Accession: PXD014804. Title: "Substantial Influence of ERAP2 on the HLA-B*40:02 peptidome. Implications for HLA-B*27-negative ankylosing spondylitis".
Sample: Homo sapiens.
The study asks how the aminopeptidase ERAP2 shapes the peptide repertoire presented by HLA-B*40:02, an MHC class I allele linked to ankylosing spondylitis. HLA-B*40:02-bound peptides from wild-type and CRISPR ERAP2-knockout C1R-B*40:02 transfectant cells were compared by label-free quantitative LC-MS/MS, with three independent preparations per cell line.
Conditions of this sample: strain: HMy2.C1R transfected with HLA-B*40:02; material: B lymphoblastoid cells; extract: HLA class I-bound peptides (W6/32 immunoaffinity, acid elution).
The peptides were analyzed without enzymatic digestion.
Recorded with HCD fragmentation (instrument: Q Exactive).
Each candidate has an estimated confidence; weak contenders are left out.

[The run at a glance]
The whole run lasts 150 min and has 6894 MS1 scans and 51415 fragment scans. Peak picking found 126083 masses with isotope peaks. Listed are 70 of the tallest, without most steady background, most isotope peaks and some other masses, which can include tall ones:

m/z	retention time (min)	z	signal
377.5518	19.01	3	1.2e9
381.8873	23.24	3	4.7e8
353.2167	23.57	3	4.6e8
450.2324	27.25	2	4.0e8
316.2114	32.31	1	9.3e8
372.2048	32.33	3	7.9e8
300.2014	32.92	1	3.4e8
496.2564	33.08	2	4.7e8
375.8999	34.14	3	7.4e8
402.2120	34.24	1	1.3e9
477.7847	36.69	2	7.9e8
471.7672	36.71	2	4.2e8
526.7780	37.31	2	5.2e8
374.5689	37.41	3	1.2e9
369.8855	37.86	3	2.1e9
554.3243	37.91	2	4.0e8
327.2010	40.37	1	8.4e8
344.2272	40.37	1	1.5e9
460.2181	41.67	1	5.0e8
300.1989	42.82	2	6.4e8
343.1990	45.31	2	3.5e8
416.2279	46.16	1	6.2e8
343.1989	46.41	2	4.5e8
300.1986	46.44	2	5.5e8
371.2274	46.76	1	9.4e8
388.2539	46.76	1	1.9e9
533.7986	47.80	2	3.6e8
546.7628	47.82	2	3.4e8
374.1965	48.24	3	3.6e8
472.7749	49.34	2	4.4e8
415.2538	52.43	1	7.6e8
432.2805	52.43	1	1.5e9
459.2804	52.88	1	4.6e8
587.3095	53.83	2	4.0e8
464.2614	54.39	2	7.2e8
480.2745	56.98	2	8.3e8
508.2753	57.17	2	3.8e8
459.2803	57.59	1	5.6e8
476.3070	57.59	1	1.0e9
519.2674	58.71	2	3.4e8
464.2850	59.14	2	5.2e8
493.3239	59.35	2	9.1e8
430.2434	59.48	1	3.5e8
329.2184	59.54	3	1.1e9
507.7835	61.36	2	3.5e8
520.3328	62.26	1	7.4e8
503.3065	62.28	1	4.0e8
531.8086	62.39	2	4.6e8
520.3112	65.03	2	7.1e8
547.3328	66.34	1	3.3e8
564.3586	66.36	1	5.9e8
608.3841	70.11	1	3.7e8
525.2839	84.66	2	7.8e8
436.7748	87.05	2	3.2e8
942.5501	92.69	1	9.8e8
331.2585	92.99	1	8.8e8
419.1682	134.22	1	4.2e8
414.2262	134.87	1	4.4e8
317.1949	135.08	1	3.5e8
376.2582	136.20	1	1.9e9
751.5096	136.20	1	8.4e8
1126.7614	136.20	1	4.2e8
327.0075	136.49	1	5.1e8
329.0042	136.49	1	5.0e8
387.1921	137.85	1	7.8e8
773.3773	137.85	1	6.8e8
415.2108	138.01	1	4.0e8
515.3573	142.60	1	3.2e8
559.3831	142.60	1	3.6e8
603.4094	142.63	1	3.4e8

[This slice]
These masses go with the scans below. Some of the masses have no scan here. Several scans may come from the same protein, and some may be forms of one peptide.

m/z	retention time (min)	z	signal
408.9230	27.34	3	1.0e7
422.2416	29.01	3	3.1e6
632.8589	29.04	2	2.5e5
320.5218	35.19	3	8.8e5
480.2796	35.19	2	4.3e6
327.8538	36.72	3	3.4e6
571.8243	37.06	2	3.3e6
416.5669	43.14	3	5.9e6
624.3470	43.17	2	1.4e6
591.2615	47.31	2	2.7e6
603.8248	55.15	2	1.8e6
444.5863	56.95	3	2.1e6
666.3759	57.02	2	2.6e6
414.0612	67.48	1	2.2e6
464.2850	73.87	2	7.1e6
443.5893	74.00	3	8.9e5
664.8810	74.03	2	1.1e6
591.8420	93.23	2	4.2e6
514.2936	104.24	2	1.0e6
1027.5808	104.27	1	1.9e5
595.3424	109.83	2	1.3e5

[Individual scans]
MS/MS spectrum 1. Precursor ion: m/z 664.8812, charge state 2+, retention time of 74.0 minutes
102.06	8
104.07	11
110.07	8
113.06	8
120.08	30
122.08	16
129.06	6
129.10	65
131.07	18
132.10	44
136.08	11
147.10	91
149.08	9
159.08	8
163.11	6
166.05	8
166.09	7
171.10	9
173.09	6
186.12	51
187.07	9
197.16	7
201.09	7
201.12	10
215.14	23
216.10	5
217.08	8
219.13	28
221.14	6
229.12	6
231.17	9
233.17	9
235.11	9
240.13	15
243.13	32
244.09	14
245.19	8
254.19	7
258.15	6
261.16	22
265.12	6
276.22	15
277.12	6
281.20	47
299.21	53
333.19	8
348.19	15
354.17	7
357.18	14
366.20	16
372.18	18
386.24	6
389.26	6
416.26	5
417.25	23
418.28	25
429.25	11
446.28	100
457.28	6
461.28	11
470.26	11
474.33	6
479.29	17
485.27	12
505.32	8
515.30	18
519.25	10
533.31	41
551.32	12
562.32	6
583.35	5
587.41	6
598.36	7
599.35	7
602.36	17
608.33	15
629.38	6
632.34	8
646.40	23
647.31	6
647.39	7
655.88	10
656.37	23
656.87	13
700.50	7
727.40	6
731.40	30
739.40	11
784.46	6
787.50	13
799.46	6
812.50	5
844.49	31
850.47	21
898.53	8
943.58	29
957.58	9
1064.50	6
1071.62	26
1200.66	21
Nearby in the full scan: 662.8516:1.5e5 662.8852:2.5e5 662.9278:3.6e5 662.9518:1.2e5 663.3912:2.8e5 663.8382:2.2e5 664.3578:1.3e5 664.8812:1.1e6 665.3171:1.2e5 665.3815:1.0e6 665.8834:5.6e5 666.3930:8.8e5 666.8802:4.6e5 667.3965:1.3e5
Putative peptide: KENLLESVQRL
Reliability: secure
From: Nuclear distribution protein nudE homolog 1 (NDE1, Q9NXR1)
Ions assigned:
immonium E	102.06
y1	132.10
b2-H2O	240.13
b2	258.15
y6++	366.20
y3	416.26
a4	457.28
y8++	479.29
b4	485.27
b5	598.36
y5	602.36
precursor-H2O++	655.88
precursor-NH3++	656.37
b6	727.40
y6	731.40
y7	844.49
y8	957.58
y9	1071.62
y10	1200.66

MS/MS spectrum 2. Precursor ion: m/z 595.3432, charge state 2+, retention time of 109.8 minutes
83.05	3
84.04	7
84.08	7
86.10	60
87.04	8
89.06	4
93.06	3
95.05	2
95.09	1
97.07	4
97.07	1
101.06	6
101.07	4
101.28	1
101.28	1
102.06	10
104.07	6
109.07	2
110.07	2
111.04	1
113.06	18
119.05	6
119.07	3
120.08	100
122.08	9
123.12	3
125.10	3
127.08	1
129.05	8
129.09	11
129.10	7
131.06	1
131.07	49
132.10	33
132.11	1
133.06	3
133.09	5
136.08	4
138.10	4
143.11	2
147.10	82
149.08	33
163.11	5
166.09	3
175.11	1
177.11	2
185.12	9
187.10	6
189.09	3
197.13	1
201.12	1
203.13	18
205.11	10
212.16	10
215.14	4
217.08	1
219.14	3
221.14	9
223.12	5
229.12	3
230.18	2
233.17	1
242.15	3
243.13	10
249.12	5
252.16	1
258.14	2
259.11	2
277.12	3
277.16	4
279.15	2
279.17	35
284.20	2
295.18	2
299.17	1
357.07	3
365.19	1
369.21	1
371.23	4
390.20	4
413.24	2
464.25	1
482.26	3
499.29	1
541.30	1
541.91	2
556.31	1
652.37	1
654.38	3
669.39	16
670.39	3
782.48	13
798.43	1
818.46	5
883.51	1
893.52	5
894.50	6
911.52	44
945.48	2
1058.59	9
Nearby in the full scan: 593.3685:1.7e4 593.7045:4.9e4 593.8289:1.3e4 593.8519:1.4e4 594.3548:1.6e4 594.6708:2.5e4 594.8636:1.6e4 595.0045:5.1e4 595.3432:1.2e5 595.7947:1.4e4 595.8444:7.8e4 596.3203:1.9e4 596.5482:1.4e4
Putative peptide: KELQGLLEFL
Reliability: secure
From: Sperm-associated antigen 5 (SPAG5, Q96R06)
Ions assigned:
immonium E-H2O	84.04
immonium K-NH3	84.08
immonium L/I	86.10
immonium Q	101.07
immonium E	102.06
immonium F	120.08
y1	132.10
int(EL-CO)	215.14
int(LQ)	242.15
int(EL)	243.13
int(EF-CO)	249.12
b2	258.14
int(EF-H2O)	259.11
int(EF)	277.12
y2	279.17
int(GLL)	284.20
int(LQG)	299.17
b3	371.23
y3-H2O	390.20
int(GLLE)	413.24
b4-NH3	482.26
b4	499.29
b5	556.31
b6-NH3	652.37
b6	669.39
b7	782.48
b8	911.52
b9	1058.59

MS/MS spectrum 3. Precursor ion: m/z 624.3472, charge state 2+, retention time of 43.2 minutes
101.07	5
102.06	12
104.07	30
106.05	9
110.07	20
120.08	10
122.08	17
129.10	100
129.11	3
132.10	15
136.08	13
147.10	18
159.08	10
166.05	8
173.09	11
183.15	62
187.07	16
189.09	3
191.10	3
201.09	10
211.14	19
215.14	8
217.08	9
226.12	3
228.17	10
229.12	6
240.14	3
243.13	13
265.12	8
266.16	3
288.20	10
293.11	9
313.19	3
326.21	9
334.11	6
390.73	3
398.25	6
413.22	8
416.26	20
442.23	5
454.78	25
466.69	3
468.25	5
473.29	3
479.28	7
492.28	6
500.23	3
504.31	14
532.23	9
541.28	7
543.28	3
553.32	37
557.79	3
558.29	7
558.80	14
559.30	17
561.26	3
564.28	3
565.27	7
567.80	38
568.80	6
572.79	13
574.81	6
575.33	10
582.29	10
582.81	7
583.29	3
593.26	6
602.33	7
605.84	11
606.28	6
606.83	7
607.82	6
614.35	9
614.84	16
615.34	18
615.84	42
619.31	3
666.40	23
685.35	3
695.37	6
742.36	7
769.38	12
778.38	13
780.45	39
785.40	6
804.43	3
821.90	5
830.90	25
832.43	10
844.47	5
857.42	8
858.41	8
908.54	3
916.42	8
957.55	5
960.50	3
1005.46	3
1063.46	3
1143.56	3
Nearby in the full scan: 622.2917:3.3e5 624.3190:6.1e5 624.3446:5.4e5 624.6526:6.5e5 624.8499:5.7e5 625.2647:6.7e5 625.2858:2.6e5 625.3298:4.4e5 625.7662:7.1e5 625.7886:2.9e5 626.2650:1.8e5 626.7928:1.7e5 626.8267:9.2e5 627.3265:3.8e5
Putative peptide: [Gln->pyro-Glu]-QEVKNLHQRL
Reliability: secure
From: Tyrosine-protein phosphatase non-receptor type 6 (PTPN6, P29350)
Ions assigned:
immonium Q	101.07
immonium E	102.06
immonium H	110.07
immonium R	129.11
y1	132.10
y2	288.20
y6++	390.73
y3-H2O	398.25
y3	416.26
y7++	454.78
b4	468.25
y8++	504.31
y4	553.32
b9++	558.80
b9++ iso1	559.30
b5-H2O	564.28
b5-NH3	565.27
b5	582.29
precursor-H2O++	615.34
precursor-NH3++	615.84
y5	666.40
b6	695.37
y6	780.45
b7	832.43
y7	908.54
b8	960.50

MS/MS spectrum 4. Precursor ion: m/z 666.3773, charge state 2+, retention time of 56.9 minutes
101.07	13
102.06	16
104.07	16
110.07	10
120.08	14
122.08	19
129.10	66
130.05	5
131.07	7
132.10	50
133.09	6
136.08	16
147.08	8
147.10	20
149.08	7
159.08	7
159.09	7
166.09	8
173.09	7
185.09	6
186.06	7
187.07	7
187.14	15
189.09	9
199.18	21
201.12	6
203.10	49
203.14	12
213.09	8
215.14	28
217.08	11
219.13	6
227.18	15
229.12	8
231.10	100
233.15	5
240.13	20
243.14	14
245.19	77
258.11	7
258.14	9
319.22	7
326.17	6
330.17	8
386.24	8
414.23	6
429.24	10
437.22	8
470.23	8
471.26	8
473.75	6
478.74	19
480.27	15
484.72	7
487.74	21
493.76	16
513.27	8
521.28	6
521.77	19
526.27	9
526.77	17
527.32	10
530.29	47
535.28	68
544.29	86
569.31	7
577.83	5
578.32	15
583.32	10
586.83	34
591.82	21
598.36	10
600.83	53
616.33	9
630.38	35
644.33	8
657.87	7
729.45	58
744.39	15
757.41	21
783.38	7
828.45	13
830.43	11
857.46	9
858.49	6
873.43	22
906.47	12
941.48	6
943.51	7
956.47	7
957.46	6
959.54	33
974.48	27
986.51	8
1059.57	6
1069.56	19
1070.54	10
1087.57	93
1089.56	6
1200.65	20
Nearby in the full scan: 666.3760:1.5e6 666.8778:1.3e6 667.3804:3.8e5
Putative peptide: KEKTEQETLLL
Reliability: secure
From: Sperm-associated antigen 5 (SPAG5, Q96R06)
Ions assigned:
immonium Q	101.07
immonium E	102.06
y1	132.10
y2-H2O	227.18
b2-H2O	240.13
y2	245.19
b2	258.14
b3	386.24
b7++	437.22
b8-H2O++	478.74
b8++	487.74
b9-H2O++	535.28
b9++	544.29
b10-H2O++	591.82
b10++	600.83
b5	616.33
b6	744.39
b7	873.43
b8-H2O	956.47
b8	974.48
a9	1059.57
b9-H2O	1069.56
b9-NH3	1070.54
b9	1087.57
b10	1200.65

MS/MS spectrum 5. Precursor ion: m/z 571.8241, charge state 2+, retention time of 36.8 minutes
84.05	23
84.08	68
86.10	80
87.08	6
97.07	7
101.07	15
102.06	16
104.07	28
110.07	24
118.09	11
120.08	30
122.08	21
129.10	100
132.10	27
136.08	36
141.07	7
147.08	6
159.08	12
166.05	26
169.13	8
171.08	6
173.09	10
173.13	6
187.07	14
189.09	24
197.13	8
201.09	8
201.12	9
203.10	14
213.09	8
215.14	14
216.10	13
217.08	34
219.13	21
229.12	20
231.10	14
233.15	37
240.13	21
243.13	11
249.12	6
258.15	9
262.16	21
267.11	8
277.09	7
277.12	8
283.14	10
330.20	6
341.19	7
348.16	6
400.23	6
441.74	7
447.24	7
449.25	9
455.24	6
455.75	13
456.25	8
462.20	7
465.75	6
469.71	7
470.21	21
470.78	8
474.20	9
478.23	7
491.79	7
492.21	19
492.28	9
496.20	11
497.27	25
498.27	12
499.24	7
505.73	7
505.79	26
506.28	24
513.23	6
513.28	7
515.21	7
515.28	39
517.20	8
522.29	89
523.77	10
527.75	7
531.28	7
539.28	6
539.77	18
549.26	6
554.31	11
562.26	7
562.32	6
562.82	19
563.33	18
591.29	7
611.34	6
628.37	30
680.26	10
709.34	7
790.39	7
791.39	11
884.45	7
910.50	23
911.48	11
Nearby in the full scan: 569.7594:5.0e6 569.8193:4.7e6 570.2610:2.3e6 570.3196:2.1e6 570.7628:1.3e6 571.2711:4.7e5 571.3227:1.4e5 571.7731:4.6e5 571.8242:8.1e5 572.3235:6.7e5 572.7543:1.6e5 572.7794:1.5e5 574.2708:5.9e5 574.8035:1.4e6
Putative peptide: KEKELPGQTL
Reliability: secure
From: Protein scribble homolog (SCRIB, Q14160)
Ions assigned:
immonium E-H2O	84.05
immonium K-NH3	84.08
immonium L/I	86.10
immonium Q	101.07
immonium E	102.06
y1	132.10
y2-H2O	215.14
y2	233.15
b2-H2O	240.13
b2	258.15
int(PGQ)	283.14
b8-NH3++	447.24
b8++	455.75
b4-H2O	497.27
b4	515.28
precursor-H2O++	562.82
b5-NH3	611.34
b5	628.37
b8	910.50

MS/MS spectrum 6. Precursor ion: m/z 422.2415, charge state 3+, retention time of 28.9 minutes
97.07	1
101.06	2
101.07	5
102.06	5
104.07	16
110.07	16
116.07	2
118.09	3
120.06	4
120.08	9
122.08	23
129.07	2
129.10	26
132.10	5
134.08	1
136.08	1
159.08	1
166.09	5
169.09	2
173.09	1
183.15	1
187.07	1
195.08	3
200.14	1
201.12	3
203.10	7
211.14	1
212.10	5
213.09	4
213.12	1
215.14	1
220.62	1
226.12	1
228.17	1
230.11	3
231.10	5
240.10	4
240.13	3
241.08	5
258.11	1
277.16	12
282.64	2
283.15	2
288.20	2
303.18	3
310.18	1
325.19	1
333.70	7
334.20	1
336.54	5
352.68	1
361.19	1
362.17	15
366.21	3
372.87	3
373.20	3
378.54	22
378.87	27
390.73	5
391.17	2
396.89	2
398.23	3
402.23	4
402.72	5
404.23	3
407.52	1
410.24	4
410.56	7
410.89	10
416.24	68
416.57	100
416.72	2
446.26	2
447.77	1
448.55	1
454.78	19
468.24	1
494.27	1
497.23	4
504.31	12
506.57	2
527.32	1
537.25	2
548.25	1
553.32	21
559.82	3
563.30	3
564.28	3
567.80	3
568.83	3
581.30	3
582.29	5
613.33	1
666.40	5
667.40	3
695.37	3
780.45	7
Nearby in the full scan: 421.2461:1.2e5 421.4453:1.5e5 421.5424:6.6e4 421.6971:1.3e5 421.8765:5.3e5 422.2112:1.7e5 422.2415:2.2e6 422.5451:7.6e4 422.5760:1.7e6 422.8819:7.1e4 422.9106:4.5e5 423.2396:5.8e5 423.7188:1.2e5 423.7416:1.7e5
Compared with scan 3, this peptide measures about 17.02 Da heavier. Recurring here: scan 3's y1, y2, y4, y5, y6, y6++, y7++ and y8++.
Putative peptide: QEVKNLHQRL
Reliability: secure
From: Tyrosine-protein phosphatase non-receptor type 6 (PTPN6, P29350)
Ions assigned:
a1	101.07
immonium E	102.06
immonium H	110.07
y1	132.10
int(VK)	228.17
a2	230.11
b2-H2O	240.10
b2-NH3	241.08
b2	258.11
y4++	277.16
y2	288.20
y5++	333.70
y8+++	336.54
y6++	390.73
precursor-H2O+++	416.24
precursor-NH3+++	416.57
b7-NH3++	416.72
y7-NH3++	446.26
y7++	454.78
b4-NH3	468.24
y8++	504.31
y4	553.32
y9-H2O++	559.82
y9++	568.83
b5-H2O	581.30
b5-NH3	582.29
y5	666.40
b6-NH3	695.37
y6	780.45

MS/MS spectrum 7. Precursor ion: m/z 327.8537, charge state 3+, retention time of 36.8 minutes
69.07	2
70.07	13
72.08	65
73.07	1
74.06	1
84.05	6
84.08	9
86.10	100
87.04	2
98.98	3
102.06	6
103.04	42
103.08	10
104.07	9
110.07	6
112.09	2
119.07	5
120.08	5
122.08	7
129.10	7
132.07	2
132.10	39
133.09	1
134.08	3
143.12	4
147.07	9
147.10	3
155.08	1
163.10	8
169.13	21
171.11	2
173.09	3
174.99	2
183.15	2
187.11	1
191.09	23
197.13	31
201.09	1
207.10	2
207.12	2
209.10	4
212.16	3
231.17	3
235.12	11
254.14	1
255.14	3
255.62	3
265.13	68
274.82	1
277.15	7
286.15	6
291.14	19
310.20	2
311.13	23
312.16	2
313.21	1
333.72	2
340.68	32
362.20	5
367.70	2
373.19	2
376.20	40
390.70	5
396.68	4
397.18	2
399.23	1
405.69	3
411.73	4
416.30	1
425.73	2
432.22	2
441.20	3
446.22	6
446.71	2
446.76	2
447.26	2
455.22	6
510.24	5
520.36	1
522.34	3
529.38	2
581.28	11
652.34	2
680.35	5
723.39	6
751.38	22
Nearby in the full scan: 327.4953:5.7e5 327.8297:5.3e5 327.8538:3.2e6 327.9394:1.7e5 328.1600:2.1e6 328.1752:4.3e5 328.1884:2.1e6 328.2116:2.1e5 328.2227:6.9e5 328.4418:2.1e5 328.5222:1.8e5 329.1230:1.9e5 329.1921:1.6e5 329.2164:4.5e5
Putative peptide: SERHAVAVL
Reliability: secure
From: SWI/SNF-related matrix-associated actin-dependent regulator of chromatin subfamily A-like protein 1 (SMARCAL1, Q9NZC9)
Ions assigned:
immonium V	72.08
immonium E-H2O	84.05
immonium L/I	86.10
immonium E	102.06
immonium H	110.07
immonium R-NH3	112.09
y1	132.10
int(AV-CO)	143.12
int(AV)	171.11
int(HA)	209.10
y2	231.17
b4++	255.62
int(ER)	286.15
b5++	291.14
b6++	340.68
b3	373.19
b7++	376.20
b8++	425.73
b4	510.24
b5	581.28
b6	680.35
a7	723.39
b7	751.38

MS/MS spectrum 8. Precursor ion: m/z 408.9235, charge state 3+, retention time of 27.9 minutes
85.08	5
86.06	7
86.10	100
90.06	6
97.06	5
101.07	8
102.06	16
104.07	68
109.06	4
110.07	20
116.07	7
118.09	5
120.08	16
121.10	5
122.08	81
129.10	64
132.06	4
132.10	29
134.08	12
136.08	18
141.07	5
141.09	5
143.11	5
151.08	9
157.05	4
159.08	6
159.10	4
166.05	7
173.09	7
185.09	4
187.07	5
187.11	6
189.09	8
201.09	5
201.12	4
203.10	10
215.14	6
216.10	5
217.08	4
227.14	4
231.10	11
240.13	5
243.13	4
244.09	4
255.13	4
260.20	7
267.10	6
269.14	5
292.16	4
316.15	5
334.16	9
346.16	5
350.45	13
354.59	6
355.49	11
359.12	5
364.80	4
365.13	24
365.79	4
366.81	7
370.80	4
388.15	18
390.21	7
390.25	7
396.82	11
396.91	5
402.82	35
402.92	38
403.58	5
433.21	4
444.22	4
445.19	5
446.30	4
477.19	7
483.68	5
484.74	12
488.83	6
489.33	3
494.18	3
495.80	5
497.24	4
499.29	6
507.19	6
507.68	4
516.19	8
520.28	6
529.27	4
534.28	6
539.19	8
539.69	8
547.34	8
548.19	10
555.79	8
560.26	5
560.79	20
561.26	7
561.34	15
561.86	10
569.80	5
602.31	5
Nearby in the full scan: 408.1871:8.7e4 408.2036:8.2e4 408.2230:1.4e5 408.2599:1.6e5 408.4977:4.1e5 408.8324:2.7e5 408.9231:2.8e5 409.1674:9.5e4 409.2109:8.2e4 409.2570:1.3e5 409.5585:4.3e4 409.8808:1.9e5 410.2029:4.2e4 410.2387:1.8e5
Putative peptide: none found

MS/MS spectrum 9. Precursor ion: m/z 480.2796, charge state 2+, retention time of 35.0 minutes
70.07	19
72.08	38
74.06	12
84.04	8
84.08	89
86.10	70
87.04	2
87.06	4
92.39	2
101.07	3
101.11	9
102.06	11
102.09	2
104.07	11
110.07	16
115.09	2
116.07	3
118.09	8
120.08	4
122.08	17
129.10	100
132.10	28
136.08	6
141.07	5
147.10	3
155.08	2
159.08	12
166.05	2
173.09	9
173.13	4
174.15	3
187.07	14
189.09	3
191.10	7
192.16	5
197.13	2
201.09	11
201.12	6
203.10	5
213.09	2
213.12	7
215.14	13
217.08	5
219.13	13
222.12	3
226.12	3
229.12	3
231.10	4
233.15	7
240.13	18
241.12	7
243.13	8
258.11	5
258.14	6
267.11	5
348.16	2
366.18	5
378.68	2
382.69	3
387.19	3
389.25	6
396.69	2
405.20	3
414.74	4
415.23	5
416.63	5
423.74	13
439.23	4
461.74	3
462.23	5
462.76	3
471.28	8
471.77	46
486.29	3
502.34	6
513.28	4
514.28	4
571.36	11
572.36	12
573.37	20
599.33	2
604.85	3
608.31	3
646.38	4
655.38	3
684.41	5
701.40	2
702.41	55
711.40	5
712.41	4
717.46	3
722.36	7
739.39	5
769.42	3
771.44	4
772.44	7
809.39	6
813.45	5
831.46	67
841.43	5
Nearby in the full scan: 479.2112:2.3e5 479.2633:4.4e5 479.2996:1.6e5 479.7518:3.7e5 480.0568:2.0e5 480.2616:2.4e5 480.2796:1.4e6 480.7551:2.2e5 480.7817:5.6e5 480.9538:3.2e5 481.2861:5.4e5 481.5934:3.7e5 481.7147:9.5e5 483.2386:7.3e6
Putative peptide: KEEAIRTL
Reliability: secure
From: Sperm-associated antigen 5 (SPAG5, Q96R06)
Ions assigned:
immonium T	74.06
immonium E-H2O	84.04
immonium K-NH3	84.08
immonium L/I	86.10
a1	101.11
immonium E	102.06
y1	132.10
y2-H2O	215.14
y2	233.15
b2-H2O	240.13
b2-NH3	241.12
b2	258.14
b3	387.19
y3	389.25
precursor-H2O++	471.28
precursor-NH3++	471.77
y4	502.34
y5	573.37
y6-H2O	684.41
y6	702.41
y7-H2O	813.45
y7	831.46

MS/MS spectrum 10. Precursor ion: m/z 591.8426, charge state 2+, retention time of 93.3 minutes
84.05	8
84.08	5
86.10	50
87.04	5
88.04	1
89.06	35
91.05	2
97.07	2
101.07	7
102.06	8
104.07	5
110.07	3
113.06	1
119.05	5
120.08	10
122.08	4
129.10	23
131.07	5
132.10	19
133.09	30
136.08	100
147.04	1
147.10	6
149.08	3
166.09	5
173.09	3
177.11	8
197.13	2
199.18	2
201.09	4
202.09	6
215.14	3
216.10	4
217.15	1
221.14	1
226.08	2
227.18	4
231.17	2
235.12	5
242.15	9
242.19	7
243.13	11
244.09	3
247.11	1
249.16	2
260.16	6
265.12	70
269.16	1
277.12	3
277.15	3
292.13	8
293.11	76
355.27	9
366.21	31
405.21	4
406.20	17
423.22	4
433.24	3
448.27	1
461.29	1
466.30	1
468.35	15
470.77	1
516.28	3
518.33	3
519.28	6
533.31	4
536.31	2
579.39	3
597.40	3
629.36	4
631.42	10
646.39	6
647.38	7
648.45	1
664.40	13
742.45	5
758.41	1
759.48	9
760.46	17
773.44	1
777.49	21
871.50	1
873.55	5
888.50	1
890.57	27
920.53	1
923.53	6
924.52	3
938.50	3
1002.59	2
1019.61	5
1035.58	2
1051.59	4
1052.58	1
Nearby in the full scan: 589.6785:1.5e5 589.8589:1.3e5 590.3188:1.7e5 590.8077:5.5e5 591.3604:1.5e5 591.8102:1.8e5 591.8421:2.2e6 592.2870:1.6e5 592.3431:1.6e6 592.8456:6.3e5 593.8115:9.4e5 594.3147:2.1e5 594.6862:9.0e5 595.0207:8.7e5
Putative peptide: YEILKIYQL
Reliability: secure
From: Caspase-8 (CASP8, Q14790)
Ions assigned:
immonium E-H2O	84.05
immonium K-NH3	84.08
immonium L/I	86.10
immonium Q	101.07
immonium E	102.06
y1	132.10
immonium Y	136.08
int(IL-CO)	199.18
int(IL)	227.18
y2-H2O	242.15
int(LK)	242.19
y2-NH3	243.13
int(IY-CO)	249.16
y2	260.16
a2	265.12
int(IY)	277.15
int(YQ)	292.13
b2	293.11
int(ILK)	355.27
b3	406.20
y3	423.22
int(ILKI)	468.35
int(LKIY)	518.33
b4	519.28
int(KIYQ)	533.31
y4	536.31
b5-H2O	629.36
b5	647.38
y5	664.40
b6-H2O	742.45
b6	760.46
y6	777.49
y7-NH3	873.55
y7	890.57
b7	923.53
y8-NH3	1002.59
y8	1019.61
b8	1051.59

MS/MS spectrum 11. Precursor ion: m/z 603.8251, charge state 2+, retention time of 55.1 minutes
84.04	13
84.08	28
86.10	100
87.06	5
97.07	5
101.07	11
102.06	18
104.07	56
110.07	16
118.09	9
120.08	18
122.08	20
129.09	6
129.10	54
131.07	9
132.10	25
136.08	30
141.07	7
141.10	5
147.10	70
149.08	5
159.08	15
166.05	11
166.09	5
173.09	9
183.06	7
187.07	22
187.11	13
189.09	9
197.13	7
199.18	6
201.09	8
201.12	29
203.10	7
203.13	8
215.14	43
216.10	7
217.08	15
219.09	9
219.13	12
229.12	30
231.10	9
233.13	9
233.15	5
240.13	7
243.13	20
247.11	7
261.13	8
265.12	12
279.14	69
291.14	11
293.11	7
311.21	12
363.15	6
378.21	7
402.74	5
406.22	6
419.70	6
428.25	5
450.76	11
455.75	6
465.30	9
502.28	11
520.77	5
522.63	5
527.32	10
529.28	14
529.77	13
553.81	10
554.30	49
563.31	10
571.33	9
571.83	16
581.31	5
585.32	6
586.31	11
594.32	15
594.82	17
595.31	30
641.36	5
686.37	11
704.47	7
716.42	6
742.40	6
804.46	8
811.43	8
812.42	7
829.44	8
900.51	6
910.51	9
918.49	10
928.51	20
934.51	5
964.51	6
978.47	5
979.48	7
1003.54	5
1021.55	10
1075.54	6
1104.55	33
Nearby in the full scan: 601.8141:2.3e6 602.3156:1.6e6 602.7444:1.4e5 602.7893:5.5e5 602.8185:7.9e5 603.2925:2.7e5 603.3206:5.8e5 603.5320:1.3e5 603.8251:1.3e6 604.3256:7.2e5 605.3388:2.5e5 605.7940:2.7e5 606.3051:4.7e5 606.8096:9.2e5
Putative peptide: LEKGVNTSVM[Oxidation]L
Reliability: secure
From: Sperm-associated antigen 5 (SPAG5, Q96R06)
Ions assigned:
immonium E-H2O	84.04
immonium K-NH3	84.08
immonium L/I	86.10
immonium N	87.06
immonium E	102.06
y1	132.10
a2	215.14
b2	243.13
y2-H2O	261.13
y2	279.14
y3	378.21
b8-H2O++	406.22
b4	428.25
b9-H2O++	455.75
b5	527.32
precursor-H2O++	594.82
precursor-NH3++	595.31
b6	641.36
b8-H2O	811.43
b8-NH3	812.42
b8	829.44
a9	900.51
b9-H2O	910.51
b9	928.51
y9	964.51
b10	1075.54

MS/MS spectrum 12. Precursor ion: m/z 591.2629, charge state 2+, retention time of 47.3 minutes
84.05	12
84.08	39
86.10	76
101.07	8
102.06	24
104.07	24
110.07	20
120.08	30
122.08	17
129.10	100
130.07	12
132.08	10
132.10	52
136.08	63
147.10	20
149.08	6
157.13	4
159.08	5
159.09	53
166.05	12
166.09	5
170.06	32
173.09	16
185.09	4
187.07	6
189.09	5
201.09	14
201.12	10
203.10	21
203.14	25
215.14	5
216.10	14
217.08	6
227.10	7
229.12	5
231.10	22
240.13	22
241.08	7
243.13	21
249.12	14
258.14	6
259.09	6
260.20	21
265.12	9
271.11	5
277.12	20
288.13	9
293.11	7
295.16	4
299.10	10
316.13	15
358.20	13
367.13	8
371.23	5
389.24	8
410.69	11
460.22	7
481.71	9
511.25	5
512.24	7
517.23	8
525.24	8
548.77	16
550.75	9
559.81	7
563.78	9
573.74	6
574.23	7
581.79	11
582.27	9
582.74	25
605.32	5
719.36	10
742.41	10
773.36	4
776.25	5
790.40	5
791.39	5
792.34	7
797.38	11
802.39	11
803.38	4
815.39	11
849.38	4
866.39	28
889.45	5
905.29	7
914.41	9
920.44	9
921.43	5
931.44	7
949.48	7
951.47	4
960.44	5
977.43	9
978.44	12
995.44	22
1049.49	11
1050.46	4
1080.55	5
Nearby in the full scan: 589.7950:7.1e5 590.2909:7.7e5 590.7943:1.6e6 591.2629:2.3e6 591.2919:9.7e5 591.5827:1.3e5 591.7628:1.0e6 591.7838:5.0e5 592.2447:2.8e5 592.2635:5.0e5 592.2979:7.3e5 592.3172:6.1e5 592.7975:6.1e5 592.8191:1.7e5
Putative peptide: WEM[Oxidation]NSEEKL
Reliability: secure
From: Peptidyl-prolyl cis-trans isomerase FKBP4 (FKBP4, Q02790)
Ions assigned:
immonium E-H2O	84.05
immonium K-NH3	84.08
immonium L/I	86.10
immonium E	102.06
y1	132.10
immonium W	159.09
y2	260.20
a2	288.13
b2	316.13
y3-H2O	371.23
y3	389.24
precursor-NH3++	582.74
y5	605.32
y6	719.36
b6-NH3	776.25
y7-CH4SO	802.39
y7	866.39
b7-NH3	905.29
y8-CH4SO	931.44
y8-H2O	977.43
y8	995.44

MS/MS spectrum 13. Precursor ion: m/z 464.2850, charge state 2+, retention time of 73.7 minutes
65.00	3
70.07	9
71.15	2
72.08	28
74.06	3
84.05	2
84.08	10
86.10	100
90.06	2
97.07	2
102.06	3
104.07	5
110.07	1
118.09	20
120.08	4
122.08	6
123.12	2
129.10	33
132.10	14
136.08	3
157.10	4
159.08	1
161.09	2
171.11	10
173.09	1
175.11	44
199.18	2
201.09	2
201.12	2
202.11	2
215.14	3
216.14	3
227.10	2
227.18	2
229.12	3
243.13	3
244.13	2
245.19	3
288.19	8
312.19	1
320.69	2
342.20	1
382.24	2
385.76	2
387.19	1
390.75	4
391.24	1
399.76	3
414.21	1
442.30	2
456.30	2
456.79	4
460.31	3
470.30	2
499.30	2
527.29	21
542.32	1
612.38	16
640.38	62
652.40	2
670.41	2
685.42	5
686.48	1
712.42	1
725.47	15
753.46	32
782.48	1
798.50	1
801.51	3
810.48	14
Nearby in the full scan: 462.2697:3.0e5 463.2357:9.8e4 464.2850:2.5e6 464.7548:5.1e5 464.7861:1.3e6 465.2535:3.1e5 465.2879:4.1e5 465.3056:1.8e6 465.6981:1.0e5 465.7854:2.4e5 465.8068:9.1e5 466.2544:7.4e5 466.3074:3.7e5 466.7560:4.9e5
Putative peptide: REAGLILGV
Reliability: favoured
Other candidates: LEQRIIGV [outside chance]
Different peptides fit this precursor.
From: DnaJ homolog subfamily C member 15 (DNAJC15, Q9Y5T4), if the peptide is right
Ions assigned, taking the likeliest candidate:
immonium V	72.08
immonium E-H2O	84.05
immonium L/I	86.10
immonium E	102.06
y1	118.09
y2-H2O	157.10
int(GL)	171.11
int(EA-CO)	173.09
y2	175.11
int(LI-CO)	199.18
int(EA)	201.09
int(LI)	227.18
y3	288.19
b6++	320.69
b4	414.21
a5	499.30
b5	527.29
a6	612.38
b6	640.38
a7	725.47
b7	753.46
b8	810.48

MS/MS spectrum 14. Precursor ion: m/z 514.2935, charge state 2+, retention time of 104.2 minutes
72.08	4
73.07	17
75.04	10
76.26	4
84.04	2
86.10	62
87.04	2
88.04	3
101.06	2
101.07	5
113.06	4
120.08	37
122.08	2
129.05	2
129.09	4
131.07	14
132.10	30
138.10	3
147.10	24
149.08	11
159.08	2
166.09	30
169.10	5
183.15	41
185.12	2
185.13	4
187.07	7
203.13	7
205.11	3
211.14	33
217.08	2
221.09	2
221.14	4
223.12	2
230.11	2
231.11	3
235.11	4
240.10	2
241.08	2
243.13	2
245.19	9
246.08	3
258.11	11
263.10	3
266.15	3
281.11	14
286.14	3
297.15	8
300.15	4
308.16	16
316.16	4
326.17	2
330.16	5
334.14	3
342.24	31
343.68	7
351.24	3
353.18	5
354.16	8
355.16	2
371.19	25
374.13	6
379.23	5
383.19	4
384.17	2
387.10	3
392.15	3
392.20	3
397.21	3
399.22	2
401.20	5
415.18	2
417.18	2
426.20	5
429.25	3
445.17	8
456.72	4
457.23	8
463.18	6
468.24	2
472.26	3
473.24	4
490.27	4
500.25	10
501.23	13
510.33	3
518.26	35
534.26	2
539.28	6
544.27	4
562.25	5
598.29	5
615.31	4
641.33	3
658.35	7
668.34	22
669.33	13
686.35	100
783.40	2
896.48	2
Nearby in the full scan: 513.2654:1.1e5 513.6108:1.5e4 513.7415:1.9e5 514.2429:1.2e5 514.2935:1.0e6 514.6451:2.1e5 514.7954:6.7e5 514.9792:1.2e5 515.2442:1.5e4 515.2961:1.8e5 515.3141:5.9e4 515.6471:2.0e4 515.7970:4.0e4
Putative peptide: QELFPAPIL
Reliability: secure
From: Fc receptor-like A (FCRLA, Q7L513)
Ions assigned:
immonium E-H2O	84.04
immonium L/I	86.10
a1	101.07
immonium F	120.08
y1	132.10
int(PA)	169.10
int(PI-CO)	183.15
int(PI)	211.14
a2	230.11
b2-H2O	240.10
b2-NH3	241.08
int(EL)	243.13
y2	245.19
b2	258.11
int(PAP)	266.15
int(FPA)	316.16
y3	342.24
b3-H2O	353.18
b3-NH3	354.16
b3	371.19
int(PAPI)	379.23
int(LFPA)	429.25
a4	490.27
b4-H2O	500.25
b4-NH3	501.23
y5	510.33
b4	518.26
b5-NH3	598.29
b5	615.31
a6	658.35
b6-H2O	668.34
b6	686.35
b7	783.40
b8	896.48

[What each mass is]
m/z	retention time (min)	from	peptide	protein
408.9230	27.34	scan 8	unlabelled	-
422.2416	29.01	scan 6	QEVKNLHQRL	PTPN6
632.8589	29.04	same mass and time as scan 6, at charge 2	QEVKNLHQRL	PTPN6
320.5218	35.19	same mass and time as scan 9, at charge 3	KEEAIRTL	SPAG5
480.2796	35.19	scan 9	KEEAIRTL	SPAG5
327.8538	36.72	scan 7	SERHAVAVL	SMARCAL1
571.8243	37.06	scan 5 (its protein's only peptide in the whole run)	KEKELPGQTL	SCRIB (rests on one peptide)
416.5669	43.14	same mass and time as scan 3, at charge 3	[Gln->pyro-Glu]-QEVKNLHQRL	PTPN6
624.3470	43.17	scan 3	[Gln->pyro-Glu]-QEVKNLHQRL	PTPN6
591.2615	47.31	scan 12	WEM[Oxidation]NSEEKL	FKBP4
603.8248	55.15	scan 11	LEKGVNTSVM[Oxidation]L	SPAG5
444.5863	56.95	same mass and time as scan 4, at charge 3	KEKTEQETLLL	SPAG5
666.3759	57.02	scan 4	KEKTEQETLLL	SPAG5
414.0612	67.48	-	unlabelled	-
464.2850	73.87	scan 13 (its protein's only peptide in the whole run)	REAGLILGV (uncertain)	DNAJC15, if the peptide is right (rests on one peptide)
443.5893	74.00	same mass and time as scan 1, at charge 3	KENLLESVQRL	NDE1
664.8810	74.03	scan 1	KENLLESVQRL	NDE1
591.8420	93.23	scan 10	YEILKIYQL	CASP8
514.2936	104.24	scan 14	QELFPAPIL	FCRLA
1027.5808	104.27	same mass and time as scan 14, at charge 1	QELFPAPIL	FCRLA
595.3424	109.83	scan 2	KELQGLLEFL	SPAG5

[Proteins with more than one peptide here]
- Scans 2, 4, 9 and 11: 4 peptides of Sperm-associated antigen 5 (SPAG5, Q96R06). These scans cover residues 346-356, 893-903, 991-998 and 1183-1192 of its 1193 residues.